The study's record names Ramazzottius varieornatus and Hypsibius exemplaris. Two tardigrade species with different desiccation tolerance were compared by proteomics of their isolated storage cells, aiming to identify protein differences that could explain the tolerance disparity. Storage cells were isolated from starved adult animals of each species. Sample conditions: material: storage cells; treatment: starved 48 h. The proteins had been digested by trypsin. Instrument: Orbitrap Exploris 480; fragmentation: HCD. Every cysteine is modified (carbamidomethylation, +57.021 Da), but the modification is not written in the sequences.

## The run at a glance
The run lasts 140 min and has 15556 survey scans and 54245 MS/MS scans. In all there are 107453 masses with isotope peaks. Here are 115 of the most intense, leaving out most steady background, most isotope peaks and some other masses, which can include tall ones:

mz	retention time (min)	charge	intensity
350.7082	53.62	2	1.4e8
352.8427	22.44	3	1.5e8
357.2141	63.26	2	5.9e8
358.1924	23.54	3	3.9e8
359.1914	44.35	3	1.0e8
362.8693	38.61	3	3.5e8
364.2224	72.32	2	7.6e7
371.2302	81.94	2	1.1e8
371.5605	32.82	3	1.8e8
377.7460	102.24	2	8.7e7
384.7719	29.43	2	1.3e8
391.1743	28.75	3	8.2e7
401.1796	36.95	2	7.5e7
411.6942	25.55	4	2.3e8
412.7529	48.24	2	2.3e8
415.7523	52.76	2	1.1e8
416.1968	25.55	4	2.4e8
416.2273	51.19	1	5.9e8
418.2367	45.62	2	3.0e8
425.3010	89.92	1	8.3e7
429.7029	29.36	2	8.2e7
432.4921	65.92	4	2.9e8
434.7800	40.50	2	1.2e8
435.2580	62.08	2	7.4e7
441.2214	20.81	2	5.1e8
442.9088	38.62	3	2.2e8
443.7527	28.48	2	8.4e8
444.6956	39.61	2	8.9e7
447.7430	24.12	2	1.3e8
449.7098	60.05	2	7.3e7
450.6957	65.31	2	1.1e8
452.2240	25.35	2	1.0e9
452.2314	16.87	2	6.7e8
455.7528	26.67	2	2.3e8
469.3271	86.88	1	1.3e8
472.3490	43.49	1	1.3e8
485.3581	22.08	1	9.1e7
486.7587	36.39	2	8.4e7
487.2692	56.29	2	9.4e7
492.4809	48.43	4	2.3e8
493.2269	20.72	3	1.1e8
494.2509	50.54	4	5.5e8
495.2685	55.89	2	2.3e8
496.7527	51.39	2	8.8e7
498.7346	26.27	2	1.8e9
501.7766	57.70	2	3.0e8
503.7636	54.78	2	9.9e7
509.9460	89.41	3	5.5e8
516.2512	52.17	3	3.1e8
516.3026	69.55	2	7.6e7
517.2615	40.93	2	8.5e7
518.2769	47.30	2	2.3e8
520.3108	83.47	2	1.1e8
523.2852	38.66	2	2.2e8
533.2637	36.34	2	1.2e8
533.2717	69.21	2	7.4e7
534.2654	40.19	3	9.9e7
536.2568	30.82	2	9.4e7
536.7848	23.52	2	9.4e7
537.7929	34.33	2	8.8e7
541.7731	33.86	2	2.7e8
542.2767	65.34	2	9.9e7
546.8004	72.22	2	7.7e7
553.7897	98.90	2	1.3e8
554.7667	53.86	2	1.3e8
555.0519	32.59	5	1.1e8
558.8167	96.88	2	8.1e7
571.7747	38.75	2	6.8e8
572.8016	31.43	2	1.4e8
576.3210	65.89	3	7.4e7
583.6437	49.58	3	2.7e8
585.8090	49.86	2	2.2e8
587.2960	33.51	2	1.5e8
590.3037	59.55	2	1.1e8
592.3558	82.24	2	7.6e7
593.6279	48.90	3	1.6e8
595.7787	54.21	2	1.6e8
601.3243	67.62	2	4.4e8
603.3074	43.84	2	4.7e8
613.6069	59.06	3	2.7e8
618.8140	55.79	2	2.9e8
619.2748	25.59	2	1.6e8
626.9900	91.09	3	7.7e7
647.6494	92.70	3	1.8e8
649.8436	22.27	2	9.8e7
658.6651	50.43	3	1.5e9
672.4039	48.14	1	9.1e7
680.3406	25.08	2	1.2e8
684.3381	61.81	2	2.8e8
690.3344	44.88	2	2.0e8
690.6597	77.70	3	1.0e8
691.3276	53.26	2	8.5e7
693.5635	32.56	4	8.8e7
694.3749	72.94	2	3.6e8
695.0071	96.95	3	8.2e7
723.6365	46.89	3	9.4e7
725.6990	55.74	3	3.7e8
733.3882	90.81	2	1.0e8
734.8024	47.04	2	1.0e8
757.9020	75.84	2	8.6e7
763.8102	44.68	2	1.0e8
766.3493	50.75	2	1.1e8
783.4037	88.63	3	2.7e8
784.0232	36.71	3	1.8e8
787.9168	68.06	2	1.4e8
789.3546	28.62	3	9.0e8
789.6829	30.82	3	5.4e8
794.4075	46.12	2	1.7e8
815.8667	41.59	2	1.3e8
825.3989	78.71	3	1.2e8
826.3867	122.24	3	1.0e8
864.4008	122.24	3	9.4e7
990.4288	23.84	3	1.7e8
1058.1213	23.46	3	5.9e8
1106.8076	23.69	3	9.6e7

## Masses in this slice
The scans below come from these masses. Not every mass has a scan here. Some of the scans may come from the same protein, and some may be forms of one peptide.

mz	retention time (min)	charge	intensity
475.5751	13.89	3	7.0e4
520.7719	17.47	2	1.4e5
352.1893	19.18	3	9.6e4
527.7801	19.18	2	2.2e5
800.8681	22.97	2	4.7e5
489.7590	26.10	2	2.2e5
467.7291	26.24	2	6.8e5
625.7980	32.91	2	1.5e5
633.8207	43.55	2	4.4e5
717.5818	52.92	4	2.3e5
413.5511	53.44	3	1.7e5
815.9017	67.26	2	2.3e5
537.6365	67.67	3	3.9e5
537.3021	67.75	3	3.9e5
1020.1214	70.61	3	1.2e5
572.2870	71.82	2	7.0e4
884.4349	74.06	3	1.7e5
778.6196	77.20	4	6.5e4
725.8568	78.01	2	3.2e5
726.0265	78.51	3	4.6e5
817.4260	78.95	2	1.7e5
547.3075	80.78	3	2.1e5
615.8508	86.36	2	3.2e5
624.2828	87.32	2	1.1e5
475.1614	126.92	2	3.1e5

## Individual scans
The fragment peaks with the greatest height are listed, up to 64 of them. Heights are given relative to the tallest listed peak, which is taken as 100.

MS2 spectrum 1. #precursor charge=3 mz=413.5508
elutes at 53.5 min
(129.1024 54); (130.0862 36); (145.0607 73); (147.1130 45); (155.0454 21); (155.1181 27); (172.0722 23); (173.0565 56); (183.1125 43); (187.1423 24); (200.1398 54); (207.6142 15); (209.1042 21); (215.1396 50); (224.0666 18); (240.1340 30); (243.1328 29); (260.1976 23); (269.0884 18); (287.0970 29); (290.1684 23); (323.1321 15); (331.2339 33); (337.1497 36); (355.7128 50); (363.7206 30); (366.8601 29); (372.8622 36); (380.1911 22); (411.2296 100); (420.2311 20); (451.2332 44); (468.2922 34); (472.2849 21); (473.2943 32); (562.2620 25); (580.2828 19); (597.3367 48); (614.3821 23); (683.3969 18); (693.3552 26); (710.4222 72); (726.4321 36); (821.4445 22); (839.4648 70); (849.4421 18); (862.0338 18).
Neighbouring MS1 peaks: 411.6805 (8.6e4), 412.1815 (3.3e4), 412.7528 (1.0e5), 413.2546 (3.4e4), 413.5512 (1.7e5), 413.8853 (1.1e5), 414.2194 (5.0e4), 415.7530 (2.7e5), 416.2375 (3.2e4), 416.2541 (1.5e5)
Marked peaks: y1-H2O 129.10 | y1-NH3 130.09 | a2 145.06 | y1 147.11 | b2-H2O 155.05 | int(GN) 172.07 | b2 173.06 | int(HA) 209.10 | int(IE-CO) 215.14 | int(IE) 243.13 | y2 260.20 | b3-H2O 269.09 | b3 287.10 | y5-H2O++ 290.17 | y3 331.23 | y6++ 355.71 | int(LEH) 380.19 | y7-H2O++ 411.23 | y7++ 420.23 | int(LEHA) 451.23 | y4 468.29 | y5 597.34 | y6 710.42 | y7-H2O 821.44 | y7 839.46
Proposed peptide: DGNIELEHALK (0.99)

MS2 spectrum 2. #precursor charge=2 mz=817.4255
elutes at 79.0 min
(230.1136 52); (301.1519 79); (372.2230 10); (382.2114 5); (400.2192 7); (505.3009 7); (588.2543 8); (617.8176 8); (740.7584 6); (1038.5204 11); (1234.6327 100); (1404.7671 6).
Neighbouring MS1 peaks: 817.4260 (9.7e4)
Marked peaks: b2 230.11 | b3 301.15 | a4 372.22 | b4-H2O 382.21 | b4 400.22 | y5 505.30 | y12++ 617.82 | y10 1038.52 | y12 1234.63
Proposed peptide: TQAVPVGDDFVITGSK (0.90)

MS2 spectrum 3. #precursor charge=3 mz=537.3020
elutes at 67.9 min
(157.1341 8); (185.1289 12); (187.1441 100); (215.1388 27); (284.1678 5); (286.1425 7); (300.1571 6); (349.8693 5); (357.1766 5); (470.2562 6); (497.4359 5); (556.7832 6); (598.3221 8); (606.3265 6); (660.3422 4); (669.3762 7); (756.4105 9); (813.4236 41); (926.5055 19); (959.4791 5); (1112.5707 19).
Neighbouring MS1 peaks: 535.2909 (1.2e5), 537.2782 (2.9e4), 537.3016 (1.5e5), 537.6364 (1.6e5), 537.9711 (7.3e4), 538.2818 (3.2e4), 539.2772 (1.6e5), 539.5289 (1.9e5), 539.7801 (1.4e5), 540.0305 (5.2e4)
Marked peaks: int(LA-CO) 157.13 | int(LA) 185.13 | a2 187.14 | b2 215.14 | y2 284.17 | int(VGE) 286.14 | int(GEL) 300.16 | int(AVGE) 357.18 | y11++ 556.78 | y5 598.32 | y12++ 606.33 | y6 669.38 | y7 756.41 | y8 813.42 | y9 926.51 | y11 1112.57
Proposed peptide: TILAVGELGSASNIHK (0.99)

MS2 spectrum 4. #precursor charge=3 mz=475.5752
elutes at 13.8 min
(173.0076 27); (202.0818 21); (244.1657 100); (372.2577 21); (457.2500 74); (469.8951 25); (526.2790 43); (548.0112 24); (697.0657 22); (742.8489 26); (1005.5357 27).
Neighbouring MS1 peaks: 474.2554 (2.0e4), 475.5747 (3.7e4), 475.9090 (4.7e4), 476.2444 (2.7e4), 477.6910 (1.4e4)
Marked peaks: b2 202.08 | y2 244.17 | y3 372.26 | p-NH3+++ 469.90 | y9++ 526.28
Proposed peptide: SNTAHQDDALKPK (0.90)

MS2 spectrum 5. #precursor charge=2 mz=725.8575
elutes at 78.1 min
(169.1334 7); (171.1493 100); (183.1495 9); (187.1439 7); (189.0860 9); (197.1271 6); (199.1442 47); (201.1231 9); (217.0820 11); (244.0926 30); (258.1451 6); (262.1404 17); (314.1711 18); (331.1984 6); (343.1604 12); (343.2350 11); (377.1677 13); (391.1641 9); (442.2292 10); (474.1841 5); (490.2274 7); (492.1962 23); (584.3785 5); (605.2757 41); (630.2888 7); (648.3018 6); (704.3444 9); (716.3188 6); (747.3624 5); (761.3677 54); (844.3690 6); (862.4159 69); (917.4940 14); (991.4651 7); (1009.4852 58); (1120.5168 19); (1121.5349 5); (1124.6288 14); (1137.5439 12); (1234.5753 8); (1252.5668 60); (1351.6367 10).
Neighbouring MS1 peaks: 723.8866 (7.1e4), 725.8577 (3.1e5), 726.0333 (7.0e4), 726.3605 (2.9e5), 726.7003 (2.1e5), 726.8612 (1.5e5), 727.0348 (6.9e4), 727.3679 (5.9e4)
Marked peaks: a2 171.15 | b2 199.14 | int(DQ) 244.09 | int(TGV) 258.15 | y2 262.14 | b3 314.17 | int(VDQ) 343.16 | y3 377.17 | int(DQF) 391.16 | b4 442.23 | y4-H2O 474.18 | int(VDQF) 490.23 | y4 492.20 | y5 605.28 | y6 704.34 | b7 747.36 | y7 761.37 | y8 862.42 | y9-H2O 991.47 | y9 1009.49 | y10-NH3 1120.52 | y10 1137.54 | y11 1252.57 | y12 1351.64
Proposed peptide: VVDQFTGVLDDDK (0.99)

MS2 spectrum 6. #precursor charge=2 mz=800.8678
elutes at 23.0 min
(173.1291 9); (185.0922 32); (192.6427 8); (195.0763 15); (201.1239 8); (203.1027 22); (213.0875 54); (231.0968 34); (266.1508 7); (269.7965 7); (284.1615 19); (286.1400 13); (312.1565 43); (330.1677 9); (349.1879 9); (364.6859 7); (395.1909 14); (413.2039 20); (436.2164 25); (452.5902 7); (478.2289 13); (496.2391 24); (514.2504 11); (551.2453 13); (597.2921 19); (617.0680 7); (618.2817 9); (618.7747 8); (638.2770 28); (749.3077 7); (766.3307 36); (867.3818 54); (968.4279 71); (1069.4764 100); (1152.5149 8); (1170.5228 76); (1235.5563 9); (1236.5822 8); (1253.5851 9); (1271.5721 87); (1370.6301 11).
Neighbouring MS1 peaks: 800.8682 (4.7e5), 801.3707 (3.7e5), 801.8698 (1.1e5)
Marked peaks: int(TV-CO) 173.13 | int(TV) 201.12 | a2 203.10 | b2-H2O 213.09 | b2 231.10 | b3-H2O 312.16 | b3 330.17 | y3 349.19 | b4-H2O 413.20 | y4 436.22 | b5-H2O 514.25 | y5 551.25 | y6 638.28 | y7-NH3 749.31 | y7 766.33 | y8 867.38 | y9 968.43 | y10 1069.48 | y11-H2O 1152.51 | y11 1170.52 | y12-H2O 1253.59 | y12 1271.57 | y13 1370.63
Proposed peptide: ETVTTTTTQSDSSSR (0.99)

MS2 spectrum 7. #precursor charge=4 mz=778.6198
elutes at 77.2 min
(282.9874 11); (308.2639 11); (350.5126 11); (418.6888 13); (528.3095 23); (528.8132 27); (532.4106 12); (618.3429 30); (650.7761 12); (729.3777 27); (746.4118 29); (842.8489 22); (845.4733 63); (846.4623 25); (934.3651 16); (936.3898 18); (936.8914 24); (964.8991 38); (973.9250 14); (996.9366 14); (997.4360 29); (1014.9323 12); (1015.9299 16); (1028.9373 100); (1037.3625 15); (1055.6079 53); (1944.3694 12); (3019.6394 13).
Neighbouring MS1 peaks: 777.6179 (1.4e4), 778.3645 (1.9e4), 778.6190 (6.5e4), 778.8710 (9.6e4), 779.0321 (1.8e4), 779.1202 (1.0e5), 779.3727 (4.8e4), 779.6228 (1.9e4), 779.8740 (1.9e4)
Marked peaks: y10++ 528.31 | y10++ M+1 528.81 | y6 618.34 | y7-NH3 729.38 | y7 746.41 | y8 845.47 | b7 934.37 | b15++ 936.39 | b15++ M+1 936.89 | b16++ 964.90 | b17++ 1028.94 | y10 1055.61
Proposed peptide: (ac)-M(ox)DRQETDTYVRDDSTGQPIVQGVDSLK (0.90)

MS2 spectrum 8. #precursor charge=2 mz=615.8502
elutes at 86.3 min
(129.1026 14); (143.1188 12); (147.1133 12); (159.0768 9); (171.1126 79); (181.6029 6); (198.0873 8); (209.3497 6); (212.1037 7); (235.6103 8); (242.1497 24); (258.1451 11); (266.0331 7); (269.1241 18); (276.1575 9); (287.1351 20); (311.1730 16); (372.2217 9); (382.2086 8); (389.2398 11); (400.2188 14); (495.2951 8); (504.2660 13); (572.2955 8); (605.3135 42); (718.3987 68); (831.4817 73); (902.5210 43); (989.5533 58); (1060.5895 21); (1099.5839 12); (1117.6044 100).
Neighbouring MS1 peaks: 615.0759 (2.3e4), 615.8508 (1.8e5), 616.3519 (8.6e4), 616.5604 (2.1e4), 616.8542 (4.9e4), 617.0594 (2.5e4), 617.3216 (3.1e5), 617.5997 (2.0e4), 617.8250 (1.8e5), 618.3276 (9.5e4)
Marked peaks: y1-H2O 129.10 | a2 143.12 | y1 147.11 | int(AS) 159.08 | b2 171.11 | b3 242.15 | y2-H2O 258.15 | y2 276.16 | int(GASA) 287.14 | b4-H2O 311.17 | a5 372.22 | b5-H2O 382.21 | y3 389.24 | b5 400.22 | b6-H2O 495.30 | y4 504.27 | y5 605.31 | y6 718.40 | y7 831.48 | y8 902.52 | y9 989.55 | y10 1060.59 | y11 1117.60
Proposed peptide: IGASALLTDIEK (0.99)

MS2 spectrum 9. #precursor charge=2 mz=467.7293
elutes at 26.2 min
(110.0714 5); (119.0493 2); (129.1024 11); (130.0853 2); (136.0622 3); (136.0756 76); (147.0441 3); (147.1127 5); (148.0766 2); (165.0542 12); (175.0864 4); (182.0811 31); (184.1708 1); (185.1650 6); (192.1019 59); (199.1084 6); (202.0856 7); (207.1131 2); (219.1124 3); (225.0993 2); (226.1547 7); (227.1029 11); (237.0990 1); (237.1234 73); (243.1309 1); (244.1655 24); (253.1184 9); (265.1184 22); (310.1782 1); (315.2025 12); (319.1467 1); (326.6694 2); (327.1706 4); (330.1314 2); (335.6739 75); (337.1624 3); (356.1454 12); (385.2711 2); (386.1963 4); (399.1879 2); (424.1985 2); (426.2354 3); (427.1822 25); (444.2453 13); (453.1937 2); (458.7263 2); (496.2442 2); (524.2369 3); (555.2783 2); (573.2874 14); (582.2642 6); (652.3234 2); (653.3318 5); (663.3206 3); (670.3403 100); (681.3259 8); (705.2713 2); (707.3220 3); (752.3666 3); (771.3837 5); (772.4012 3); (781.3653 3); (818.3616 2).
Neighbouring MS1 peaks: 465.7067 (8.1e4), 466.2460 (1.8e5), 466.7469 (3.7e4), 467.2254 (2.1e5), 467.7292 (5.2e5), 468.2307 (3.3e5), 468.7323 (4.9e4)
Marked peaks: y1-H2O 129.10 | y1-NH3 130.09 | imm. Y 136.08 | y1 147.11 | int(TP) 199.11 | y2-H2O 226.15 | int(PE) 227.10 | a2 237.12 | y2 244.17 | b2 265.12 | y3 315.20 | y6-H2O++ 326.67 | int(EEA) 330.13 | y6++ 335.67 | int(PEE) 356.15 | y7++ 386.20 | y4-H2O 426.24 | int(PEEA) 427.18 | y4 444.25 | p-H2O++ 458.73 | int(PEEAP) 524.24 | y5-H2O 555.28 | y5 573.29 | y6-H2O 652.32 | y6 670.34 | y7 771.38
Proposed peptide: YTPEEAPK (0.99)

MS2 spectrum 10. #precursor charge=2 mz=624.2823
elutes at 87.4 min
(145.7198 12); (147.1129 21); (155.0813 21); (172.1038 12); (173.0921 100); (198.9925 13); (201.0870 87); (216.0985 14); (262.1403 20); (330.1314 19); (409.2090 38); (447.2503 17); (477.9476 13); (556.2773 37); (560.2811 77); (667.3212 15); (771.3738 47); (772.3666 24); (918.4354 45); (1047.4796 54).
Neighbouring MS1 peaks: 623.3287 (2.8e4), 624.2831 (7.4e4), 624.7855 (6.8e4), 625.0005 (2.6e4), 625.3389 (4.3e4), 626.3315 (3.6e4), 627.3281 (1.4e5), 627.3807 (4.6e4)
Marked peaks: y1 147.11 | a2 173.09 | b2 201.09 | int(SQ) 216.10 | y2 262.14 | b3 330.13 | y3 409.21 | y4 556.28 | y6 771.37 | y7 918.44 | y8 1047.48
Proposed peptide: AEEFSQFFDK (0.99)

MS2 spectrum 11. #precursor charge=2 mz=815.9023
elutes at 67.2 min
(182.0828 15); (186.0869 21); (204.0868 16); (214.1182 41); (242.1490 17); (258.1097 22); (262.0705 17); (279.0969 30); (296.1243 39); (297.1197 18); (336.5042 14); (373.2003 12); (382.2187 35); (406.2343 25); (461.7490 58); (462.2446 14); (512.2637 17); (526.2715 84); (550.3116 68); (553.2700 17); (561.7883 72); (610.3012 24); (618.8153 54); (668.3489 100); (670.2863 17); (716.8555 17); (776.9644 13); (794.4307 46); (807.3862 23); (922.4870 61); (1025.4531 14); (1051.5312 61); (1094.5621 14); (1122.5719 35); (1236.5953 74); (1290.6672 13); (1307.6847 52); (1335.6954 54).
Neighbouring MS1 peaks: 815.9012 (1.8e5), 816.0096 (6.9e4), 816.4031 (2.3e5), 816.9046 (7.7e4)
Marked peaks: y1 182.08 | int(AN) 186.09 | int(NV) 214.12 | int(QE) 258.11 | y2-NH3 279.10 | y2 296.12 | b4 382.22 | b9++ 461.75 | b5-NH3 462.24 | b10++ 526.27 | b6 550.31 | b11-NH3++ 553.27 | b11++ 561.79 | b12-NH3++ 610.30 | b12++ 618.82 | b13++ 668.35 | b14-NH3++ 716.86 | b8 794.43 | p-NH3++ 807.39 | b9 922.49 | b10 1051.53 | b11 1122.57 | a13 1307.68 | b13 1335.70
Proposed peptide: AGPRPAPFQEANVNY (0.99)

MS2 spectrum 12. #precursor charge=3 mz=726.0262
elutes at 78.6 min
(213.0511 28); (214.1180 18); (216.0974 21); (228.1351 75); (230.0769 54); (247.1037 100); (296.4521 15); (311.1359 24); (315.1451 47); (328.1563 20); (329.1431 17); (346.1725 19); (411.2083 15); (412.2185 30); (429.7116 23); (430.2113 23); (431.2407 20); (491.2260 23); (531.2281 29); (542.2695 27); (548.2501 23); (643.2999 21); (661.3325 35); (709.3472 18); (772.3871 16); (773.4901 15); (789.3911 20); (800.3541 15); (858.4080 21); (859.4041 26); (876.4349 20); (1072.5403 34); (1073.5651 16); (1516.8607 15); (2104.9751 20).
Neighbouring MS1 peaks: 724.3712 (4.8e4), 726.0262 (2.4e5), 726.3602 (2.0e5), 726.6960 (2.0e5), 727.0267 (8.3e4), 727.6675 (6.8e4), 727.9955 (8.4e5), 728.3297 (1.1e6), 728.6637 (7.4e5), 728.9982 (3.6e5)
Marked peaks: no ion series assigned
Proposed peptide: not identified

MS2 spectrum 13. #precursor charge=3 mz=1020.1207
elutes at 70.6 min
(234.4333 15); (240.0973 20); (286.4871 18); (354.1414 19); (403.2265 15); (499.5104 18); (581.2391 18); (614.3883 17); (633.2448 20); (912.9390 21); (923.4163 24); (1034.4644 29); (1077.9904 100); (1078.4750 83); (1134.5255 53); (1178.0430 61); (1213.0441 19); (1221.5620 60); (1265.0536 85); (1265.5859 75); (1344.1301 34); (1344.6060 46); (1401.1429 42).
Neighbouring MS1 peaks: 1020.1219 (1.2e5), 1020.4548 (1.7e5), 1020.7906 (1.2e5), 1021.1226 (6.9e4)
Marked peaks: b2-H2O 240.10 | b3-H2O 354.14 | y4 403.23 | y17++ 912.94 | y9 923.42 | y19++ 1034.46 | y20++ 1077.99 | y21++ 1134.53 | y22++ 1178.04 | y23-NH3++ 1213.04 | y23++ 1221.56 | y24++ 1265.05 | y26++ 1344.13 | y27++ 1401.14
Proposed peptide: EQNGTSSSLSNESDTIVRDDFGDSNNAAK (0.90)

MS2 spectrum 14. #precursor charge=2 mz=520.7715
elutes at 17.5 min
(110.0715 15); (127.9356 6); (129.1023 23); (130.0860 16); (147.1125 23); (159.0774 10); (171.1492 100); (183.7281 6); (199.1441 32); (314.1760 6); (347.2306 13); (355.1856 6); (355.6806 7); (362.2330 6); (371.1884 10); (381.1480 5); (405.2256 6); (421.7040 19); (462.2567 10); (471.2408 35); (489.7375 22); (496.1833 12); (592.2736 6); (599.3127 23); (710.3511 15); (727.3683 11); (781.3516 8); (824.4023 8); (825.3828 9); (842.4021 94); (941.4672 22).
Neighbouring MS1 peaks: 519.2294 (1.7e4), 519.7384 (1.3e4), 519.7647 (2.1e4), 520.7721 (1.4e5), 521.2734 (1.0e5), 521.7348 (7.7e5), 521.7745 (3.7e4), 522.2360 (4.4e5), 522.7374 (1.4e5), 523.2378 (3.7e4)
Marked peaks: imm. H 110.07 | y1-H2O 129.10 | y1-NH3 130.09 | y1 147.11 | a2 171.15 | b2 199.14 | b3 314.18 | y3 347.23 | y6-H2O++ 355.19 | y6-NH3++ 355.68 | y7++ 421.70 | y4 462.26 | y8++ 471.24 | y5 599.31 | y6-NH3 710.35 | y6 727.37 | b7 781.35 | y7-H2O 824.40 | y7-NH3 825.38 | y7 842.40 | y8 941.47
Proposed peptide: VVDQHDSLK (0.99)

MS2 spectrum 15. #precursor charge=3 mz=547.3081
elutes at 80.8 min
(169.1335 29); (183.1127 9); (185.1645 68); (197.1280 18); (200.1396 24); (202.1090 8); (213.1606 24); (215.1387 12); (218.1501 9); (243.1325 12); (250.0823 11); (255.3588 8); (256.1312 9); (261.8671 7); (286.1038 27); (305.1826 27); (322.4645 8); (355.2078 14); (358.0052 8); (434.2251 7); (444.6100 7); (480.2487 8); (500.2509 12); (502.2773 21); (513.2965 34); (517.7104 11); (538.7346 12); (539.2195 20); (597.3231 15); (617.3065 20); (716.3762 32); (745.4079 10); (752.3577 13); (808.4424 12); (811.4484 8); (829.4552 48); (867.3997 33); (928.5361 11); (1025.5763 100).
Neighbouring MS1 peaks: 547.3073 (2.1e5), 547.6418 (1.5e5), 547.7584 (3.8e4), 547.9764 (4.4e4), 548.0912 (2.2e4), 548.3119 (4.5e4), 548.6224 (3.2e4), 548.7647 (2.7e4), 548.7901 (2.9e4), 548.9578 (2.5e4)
Marked peaks: int(VP-CO) 169.13 | a2 185.16 | int(VP) 197.13 | y2-H2O 200.14 | b2 213.16 | y2 218.15 | y4-NH3++ 243.13 | y3 355.21 | y4 502.28 | y9++ 513.30 | b6-H2O 597.32 | y5 617.31 | y6 716.38 | b8 811.45 | y7 829.46 | y8 928.54 | y9 1025.58
Proposed peptide: VLESSVPVIVDFHAK (0.99)

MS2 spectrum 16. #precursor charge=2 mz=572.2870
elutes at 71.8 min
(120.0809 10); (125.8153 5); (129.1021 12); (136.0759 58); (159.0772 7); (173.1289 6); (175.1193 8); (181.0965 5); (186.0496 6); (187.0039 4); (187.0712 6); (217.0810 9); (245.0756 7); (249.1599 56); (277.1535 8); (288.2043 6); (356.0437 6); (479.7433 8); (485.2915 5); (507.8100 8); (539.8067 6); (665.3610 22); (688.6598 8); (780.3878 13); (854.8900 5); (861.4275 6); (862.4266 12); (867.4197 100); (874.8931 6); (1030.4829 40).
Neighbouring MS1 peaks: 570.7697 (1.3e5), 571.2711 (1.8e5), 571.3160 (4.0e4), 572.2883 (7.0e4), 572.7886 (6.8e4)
Marked peaks: imm. F 120.08 | imm. Y 136.08 | y1 175.12 | a2 249.16 | b2 277.15 | y2 288.20 | y5 665.36 | y6 780.39 | y7 867.42 | y8 1030.48
Proposed peptide: IYSDFTEIR (0.98)

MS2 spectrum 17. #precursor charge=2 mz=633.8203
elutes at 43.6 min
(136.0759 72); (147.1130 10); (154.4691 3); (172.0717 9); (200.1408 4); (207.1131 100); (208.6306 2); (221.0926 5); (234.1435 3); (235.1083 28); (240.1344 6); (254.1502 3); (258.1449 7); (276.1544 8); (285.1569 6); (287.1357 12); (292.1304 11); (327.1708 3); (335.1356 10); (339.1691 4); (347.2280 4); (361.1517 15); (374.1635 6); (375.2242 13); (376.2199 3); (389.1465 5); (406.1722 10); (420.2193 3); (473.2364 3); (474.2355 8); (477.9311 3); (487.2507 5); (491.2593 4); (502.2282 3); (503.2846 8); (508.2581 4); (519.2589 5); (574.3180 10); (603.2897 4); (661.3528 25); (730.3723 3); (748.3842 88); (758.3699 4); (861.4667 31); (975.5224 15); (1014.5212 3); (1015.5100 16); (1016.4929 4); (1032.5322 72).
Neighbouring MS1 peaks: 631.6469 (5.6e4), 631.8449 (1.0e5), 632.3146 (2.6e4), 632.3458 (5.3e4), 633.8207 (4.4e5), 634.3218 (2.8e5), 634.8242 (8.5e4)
Marked peaks: imm. Y 136.08 | y1 147.11 | int(GN) 172.07 | a2 207.11 | int(YG) 221.09 | b2 235.11 | y2-H2O 258.14 | y2 276.15 | int(GNL) 285.16 | int(SAQ) 287.14 | b3 292.13 | int(YGN) 335.14 | y3 375.22 | b4-NH3 389.15 | b4 406.17 | a5 491.26 | b5-NH3 502.23 | y4 503.28 | y10-NH3++ 508.26 | b5 519.26 | y5 574.32 | y6 661.35 | y7-H2O 730.37 | y7 748.38 | y8 861.47 | y9 975.52 | y10-H2O 1014.52 | y10-NH3 1015.51 | y10 1032.53
Proposed peptide: AYGNLSSAQVEK (0.99)

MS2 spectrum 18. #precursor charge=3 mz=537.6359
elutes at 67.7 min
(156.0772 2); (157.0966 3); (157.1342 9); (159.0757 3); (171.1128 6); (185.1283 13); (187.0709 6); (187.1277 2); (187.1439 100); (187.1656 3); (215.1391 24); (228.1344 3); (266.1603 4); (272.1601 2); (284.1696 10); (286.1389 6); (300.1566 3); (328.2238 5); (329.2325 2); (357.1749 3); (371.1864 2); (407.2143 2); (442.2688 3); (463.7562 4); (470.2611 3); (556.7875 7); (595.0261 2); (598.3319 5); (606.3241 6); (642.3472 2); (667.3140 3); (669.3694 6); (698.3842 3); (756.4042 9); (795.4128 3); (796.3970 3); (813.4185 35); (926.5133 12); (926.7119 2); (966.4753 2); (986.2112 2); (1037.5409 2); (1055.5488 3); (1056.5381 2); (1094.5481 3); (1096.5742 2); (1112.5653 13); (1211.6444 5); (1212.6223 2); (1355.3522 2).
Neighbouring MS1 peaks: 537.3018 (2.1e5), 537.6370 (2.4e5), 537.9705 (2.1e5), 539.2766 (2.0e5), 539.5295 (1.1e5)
Marked peaks: int(VG) 157.10 | int(LA-CO) 157.13 | int(SA) 159.08 | int(AV) 171.11 | int(LA) 185.13 | int(GE) 187.07 | a2 187.14 | b2 215.14 | int(NI) 228.13 | y2-H2O 266.16 | y2 284.17 | int(VGE) 286.14 | int(GEL) 300.16 | b3 328.22 | int(AVGE) 357.17 | y8++ 407.21 | y9++ 463.76 | y11++ 556.79 | y5 598.33 | y12++ 606.32 | y6 669.37 | y14++ 698.38 | y7 756.40 | y8-H2O 795.41 | y8-NH3 796.40 | y8 813.42 | y9 926.51 | y10-H2O 1037.54 | y10 1055.55 | y11 1112.57 | y12 1211.64
Proposed peptide: TILAVGELGSASNIHK picked at isotope +1 (0.99)

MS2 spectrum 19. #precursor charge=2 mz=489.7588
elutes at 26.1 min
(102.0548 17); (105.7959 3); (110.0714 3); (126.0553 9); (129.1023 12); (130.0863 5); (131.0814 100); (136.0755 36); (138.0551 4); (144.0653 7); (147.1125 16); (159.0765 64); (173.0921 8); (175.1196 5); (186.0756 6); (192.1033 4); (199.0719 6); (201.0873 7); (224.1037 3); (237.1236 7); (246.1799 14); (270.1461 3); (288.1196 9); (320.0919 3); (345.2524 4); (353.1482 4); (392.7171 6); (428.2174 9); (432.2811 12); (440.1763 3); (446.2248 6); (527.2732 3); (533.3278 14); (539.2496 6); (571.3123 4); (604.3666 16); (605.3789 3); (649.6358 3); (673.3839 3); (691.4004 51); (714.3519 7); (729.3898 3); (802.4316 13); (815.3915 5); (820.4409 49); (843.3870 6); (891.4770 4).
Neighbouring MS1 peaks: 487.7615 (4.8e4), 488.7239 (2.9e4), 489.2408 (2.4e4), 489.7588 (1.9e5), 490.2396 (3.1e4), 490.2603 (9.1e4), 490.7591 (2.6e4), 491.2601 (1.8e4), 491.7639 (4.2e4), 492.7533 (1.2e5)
Marked peaks: imm. E 102.05 | y1-H2O 129.10 | y1-NH3 130.09 | a2 131.08 | y1 147.11 | b2 159.08 | int(AT) 173.09 | int(AE) 201.09 | y2 246.18 | b3 288.12 | y3 345.25 | y4 432.28 | y5 533.33 | y6 604.37 | y7-H2O 673.38 | y7 691.40 | y8-H2O 802.43 | y8 820.44 | y9 891.48
Proposed peptide: SAESATSVVK (0.99)

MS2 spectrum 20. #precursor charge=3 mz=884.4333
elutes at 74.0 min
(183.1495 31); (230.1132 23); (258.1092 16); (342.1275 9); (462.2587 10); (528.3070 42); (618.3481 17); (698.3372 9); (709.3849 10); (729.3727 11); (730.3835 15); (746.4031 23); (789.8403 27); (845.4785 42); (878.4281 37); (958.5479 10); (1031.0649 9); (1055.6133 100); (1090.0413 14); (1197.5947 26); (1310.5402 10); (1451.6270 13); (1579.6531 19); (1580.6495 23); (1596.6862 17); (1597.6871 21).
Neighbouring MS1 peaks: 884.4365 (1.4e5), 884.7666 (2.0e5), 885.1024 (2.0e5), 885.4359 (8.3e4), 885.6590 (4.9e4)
Compared with scan 7, this peptide measures about 460.17 Da lighter. Shared peaks include scan 7's y6, y7, y8, y10 and y10++.
Marked peaks: a2 230.11 | b2 258.11 | b3-NH3 342.13 | y4 462.26 | y10++ 528.31 | y6 618.35 | y7-NH3 729.37 | y7 746.40 | b14-H2O++ 789.84 | y8 845.48 | p-H2O+++ 878.43 | y9 958.55 | y10 1055.61 | y22++ 1197.59 | b11 1310.54 | b14-NH3 1579.65 | b14-NH3 M+1 1580.65 | b14 1596.69 | b14 M+1 1597.69
Proposed peptide: QETDTYVRDDSTGQPIVQGVDSLK (0.90)

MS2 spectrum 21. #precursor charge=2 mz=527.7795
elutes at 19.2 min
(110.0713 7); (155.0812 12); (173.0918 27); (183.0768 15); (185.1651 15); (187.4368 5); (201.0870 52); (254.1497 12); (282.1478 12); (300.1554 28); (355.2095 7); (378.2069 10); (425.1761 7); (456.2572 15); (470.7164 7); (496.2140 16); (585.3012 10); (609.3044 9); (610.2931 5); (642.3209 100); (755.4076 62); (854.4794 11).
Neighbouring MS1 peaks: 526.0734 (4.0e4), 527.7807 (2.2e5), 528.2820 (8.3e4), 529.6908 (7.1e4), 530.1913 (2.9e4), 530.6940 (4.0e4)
Marked peaks: imm. H 110.07 | a2 173.09 | b2-H2O 183.08 | b2 201.09 | b3-H2O 282.15 | b3 300.16 | y3 355.21 | y7++ 378.21 | int(GETH) 425.18 | y4 456.26 | y5 585.30 | y6 642.32 | y7 755.41 | y8 854.48
Proposed peptide: EAVIGETHAK (0.99)

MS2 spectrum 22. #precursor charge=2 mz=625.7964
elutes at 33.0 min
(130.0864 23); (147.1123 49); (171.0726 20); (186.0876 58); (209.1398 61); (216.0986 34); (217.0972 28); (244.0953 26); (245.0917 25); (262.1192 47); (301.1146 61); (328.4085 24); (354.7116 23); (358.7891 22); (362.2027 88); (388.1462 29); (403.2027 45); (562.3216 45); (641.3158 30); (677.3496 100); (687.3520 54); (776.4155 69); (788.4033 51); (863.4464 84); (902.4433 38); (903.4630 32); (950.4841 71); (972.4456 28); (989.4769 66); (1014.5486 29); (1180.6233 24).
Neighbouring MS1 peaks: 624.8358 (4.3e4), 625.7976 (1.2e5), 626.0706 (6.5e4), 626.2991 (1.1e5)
Marked peaks: y1-NH3 130.09 | y1 147.11 | b3 186.09 | int(SQ) 216.10 | b4 301.11 | y3 362.20 | b5 388.15 | y5 562.32 | y6 677.35 | y7 776.42 | y8 863.45 | y9 950.48
Proposed peptide: AGGDSSVDSLSQK (0.99)

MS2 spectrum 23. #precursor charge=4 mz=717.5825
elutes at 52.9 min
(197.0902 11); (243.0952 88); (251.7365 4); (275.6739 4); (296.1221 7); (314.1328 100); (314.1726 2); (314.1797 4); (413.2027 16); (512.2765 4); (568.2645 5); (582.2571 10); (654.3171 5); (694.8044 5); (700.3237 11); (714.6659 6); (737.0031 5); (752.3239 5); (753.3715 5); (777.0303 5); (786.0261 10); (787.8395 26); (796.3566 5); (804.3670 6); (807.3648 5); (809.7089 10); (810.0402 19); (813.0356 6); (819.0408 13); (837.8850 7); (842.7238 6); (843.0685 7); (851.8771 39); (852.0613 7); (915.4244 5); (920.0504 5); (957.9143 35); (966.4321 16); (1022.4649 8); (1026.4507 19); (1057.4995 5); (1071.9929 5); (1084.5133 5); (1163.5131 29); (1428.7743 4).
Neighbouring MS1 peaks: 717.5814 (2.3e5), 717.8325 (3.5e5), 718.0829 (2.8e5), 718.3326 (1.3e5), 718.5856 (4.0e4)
Marked peaks: no ion series assigned
Proposed peptide: no confident match

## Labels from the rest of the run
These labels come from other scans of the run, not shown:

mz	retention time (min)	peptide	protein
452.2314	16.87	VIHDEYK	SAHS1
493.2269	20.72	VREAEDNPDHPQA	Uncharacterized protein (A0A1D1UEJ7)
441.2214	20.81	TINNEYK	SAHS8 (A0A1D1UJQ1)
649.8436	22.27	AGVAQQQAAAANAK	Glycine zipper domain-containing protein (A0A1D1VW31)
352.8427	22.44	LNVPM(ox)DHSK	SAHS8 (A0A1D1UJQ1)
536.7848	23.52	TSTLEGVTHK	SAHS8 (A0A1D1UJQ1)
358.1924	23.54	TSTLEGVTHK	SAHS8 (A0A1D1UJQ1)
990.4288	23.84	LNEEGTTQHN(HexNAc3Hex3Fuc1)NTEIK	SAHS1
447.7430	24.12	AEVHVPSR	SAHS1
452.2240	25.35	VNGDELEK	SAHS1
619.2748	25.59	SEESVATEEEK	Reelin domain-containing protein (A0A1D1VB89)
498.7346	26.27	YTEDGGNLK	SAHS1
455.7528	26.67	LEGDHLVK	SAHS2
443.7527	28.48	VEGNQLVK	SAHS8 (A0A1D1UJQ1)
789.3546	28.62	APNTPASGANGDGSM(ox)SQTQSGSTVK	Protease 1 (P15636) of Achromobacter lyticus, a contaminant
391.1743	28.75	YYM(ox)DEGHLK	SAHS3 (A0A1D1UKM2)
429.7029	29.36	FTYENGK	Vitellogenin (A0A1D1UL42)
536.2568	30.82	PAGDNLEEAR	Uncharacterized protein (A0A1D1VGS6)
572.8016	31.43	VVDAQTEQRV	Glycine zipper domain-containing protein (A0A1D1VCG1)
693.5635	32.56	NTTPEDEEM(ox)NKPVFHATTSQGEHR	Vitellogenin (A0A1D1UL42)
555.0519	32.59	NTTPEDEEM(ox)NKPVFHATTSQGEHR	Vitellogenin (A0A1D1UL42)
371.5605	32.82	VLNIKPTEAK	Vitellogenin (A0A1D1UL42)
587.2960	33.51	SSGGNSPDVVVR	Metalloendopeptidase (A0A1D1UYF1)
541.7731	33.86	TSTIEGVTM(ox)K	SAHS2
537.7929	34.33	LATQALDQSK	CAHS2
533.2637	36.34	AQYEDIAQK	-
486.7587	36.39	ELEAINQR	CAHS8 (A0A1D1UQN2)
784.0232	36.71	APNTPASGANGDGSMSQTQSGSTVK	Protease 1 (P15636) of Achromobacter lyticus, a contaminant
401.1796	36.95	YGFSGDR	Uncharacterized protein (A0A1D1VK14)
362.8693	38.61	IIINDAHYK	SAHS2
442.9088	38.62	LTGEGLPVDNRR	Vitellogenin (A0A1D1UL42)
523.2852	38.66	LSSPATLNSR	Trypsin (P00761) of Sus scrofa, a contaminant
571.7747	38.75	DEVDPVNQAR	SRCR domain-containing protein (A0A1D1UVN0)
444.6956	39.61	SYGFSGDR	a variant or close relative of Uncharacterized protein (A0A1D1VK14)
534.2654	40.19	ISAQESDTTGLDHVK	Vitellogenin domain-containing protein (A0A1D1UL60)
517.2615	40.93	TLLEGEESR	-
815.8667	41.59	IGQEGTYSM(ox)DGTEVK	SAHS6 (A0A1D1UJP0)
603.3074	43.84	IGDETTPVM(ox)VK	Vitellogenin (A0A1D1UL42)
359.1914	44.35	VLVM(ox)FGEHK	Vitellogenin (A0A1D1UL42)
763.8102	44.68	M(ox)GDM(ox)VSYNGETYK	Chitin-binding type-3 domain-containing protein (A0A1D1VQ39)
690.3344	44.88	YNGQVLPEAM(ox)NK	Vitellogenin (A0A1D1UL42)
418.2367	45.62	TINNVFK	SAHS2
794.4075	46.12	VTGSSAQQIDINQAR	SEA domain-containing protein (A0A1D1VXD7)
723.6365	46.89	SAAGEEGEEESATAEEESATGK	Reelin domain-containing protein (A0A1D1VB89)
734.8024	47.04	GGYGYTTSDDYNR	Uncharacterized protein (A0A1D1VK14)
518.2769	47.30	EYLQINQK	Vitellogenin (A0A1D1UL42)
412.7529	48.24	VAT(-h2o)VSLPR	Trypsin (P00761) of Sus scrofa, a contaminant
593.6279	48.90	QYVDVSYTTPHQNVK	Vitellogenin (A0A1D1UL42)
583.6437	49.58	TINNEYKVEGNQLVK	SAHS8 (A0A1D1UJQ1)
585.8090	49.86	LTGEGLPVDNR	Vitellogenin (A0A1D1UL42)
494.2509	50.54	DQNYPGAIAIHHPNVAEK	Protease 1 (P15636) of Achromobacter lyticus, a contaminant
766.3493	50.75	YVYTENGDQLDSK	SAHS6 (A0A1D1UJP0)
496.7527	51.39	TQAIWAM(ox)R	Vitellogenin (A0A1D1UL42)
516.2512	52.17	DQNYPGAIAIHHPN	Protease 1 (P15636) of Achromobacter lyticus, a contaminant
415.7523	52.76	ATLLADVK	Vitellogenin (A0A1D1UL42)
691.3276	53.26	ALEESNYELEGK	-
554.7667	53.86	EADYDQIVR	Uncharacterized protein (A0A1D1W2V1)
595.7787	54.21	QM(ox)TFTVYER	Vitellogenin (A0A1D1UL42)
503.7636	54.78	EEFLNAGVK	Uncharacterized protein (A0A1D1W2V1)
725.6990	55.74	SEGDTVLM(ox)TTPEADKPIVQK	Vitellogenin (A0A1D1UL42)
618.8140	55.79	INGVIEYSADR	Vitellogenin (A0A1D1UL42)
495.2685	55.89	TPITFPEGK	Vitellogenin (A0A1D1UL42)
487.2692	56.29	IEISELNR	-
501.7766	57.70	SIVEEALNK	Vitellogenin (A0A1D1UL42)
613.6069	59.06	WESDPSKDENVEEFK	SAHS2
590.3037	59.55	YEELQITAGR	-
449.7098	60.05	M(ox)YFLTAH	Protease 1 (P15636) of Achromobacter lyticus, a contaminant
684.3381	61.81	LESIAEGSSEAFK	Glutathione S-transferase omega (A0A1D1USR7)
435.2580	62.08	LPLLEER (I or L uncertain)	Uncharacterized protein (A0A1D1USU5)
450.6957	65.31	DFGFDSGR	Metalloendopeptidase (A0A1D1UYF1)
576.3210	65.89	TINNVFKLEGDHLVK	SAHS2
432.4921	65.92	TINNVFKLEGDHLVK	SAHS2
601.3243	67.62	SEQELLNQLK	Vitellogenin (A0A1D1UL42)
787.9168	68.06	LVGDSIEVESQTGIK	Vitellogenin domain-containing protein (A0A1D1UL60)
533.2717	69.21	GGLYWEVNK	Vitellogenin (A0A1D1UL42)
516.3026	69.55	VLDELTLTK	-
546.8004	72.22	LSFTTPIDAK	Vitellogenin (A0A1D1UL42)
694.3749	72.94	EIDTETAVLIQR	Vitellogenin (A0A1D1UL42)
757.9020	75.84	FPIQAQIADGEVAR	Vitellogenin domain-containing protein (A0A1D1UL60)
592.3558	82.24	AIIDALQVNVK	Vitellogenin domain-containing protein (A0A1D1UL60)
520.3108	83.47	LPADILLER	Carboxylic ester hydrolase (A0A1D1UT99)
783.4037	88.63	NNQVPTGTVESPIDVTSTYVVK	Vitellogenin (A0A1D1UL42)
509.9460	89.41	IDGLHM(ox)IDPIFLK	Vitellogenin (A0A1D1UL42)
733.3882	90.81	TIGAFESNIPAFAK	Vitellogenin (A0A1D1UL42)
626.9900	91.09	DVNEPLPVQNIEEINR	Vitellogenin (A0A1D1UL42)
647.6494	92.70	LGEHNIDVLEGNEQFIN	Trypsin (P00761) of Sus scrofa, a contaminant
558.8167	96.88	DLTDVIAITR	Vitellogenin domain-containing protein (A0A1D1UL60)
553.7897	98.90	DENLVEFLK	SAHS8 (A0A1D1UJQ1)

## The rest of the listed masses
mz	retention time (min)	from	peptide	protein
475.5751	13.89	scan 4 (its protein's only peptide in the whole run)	SNTAHQDDALKPK	SAM domain-containing protein (A0A1D1VZY2) (rests on one peptide)
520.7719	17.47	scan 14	VVDQHDSLK	peptidylprolyl isomerase (A0A1D1VNC6)
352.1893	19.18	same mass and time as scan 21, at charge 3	EAVIGETHAK	peptidylprolyl isomerase (A0A1D1VNC6)
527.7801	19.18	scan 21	EAVIGETHAK	peptidylprolyl isomerase (A0A1D1VNC6)
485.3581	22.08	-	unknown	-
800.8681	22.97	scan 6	ETVTTTTTQSDSSSR	peptidylprolyl isomerase (A0A1D1VNC6)
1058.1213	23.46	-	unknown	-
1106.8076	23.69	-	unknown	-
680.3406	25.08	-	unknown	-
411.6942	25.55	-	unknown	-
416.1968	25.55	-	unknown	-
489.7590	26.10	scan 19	SAESATSVVK	peptidylprolyl isomerase (A0A1D1VNC6)
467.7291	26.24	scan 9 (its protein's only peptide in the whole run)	YTPEEAPK	Peptidase M12A domain-containing protein (A0A1D1V0M9) (rests on one peptide)
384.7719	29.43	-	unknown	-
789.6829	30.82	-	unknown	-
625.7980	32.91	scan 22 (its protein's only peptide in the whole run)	AGGDSSVDSLSQK	Partner of Y14 and mago (A0A1D1W431) (rests on one peptide)
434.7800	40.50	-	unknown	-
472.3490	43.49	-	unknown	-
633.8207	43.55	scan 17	AYGNLSSAQVEK	peptidylprolyl isomerase (A0A1D1VNC6)
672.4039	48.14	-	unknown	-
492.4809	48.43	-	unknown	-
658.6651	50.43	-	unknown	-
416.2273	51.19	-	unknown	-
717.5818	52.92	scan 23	unknown	-
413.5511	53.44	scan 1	DGNIELEHALK	Mitochondrial proton/calcium exchanger protein (A0A1D1UHT2)
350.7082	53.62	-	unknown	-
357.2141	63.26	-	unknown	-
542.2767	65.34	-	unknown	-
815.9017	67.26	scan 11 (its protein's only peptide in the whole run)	AGPRPAPFQEANVNY	Eukaryotic translation initiation factor 3 subunit E (A0A1D1VEF2) (rests on one peptide)
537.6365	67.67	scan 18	TILAVGELGSASNIHK picked at isotope +1	deoxyribose-phosphate aldolase (A0A1D1W1N4)
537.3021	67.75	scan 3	TILAVGELGSASNIHK	deoxyribose-phosphate aldolase (A0A1D1W1N4)
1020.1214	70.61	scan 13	EQNGTSSSLSNESDTIVRDDFGDSNNAAK	peptidylprolyl isomerase (A0A1D1VNC6)
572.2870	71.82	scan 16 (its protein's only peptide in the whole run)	IYSDFTEIR	dynamin GTPase (A0A1D1UJF8) (rests on one peptide)
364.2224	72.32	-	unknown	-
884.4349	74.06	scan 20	QETDTYVRDDSTGQPIVQGVDSLK	peptidylprolyl isomerase (A0A1D1VNC6)
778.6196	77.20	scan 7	(ac)-M(ox)DRQETDTYVRDDSTGQPIVQGVDSLK	peptidylprolyl isomerase (A0A1D1VNC6)
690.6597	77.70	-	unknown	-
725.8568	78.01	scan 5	VVDQFTGVLDDDK	Thioredoxin domain-containing protein (A0A1D1V3A9)
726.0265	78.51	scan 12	unknown	-
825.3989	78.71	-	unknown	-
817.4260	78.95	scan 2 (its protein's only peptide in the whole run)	TQAVPVGDDFVITGSK	Short/branched chain specific acyl-CoA dehydrogenase, mitochondrial (A0A1D1VGS3) (rests on one peptide)
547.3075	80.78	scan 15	VLESSVPVIVDFHAK	Thioredoxin domain-containing protein (A0A1D1V3A9)
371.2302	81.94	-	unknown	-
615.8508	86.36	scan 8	IGASALLTDIEK	deoxyribose-phosphate aldolase (A0A1D1W1N4)
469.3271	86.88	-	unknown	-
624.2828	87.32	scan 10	AEEFSQFFDK	Mitochondrial proton/calcium exchanger protein (A0A1D1UHT2)
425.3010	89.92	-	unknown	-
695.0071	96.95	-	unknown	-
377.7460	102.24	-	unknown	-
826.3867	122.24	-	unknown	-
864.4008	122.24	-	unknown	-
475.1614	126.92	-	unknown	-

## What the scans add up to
- Scans 1 and 10: 2 peptides of Mitochondrial proton/calcium exchanger protein (RvY_01620-1, A0A1D1UHT2). These scans cover residues 244-253 and 666-676 of its 726 residues.
- Scans 3, 8 and 18: 2 peptides of deoxyribose-phosphate aldolase (RvY_16060-1, A0A1D1W1N4). These scans cover residues 204-219 and 303-314 of its 333 residues.
- Scans 5 and 15: 2 peptides of Thioredoxin domain-containing protein (RvY_05921-1, A0A1D1V3A9). These scans cover residues 59-73 and 129-141 of its 152 residues.
- Scans 6, 7, 13, 14, 17, 19, 20 and 21: 8 peptides of peptidylprolyl isomerase (RvY_13580-1, A0A1D1VNC6). These scans cover residues 1-27, 54-82, 340-348, 479-490, 541-550 and 585-609 of its 648 residues.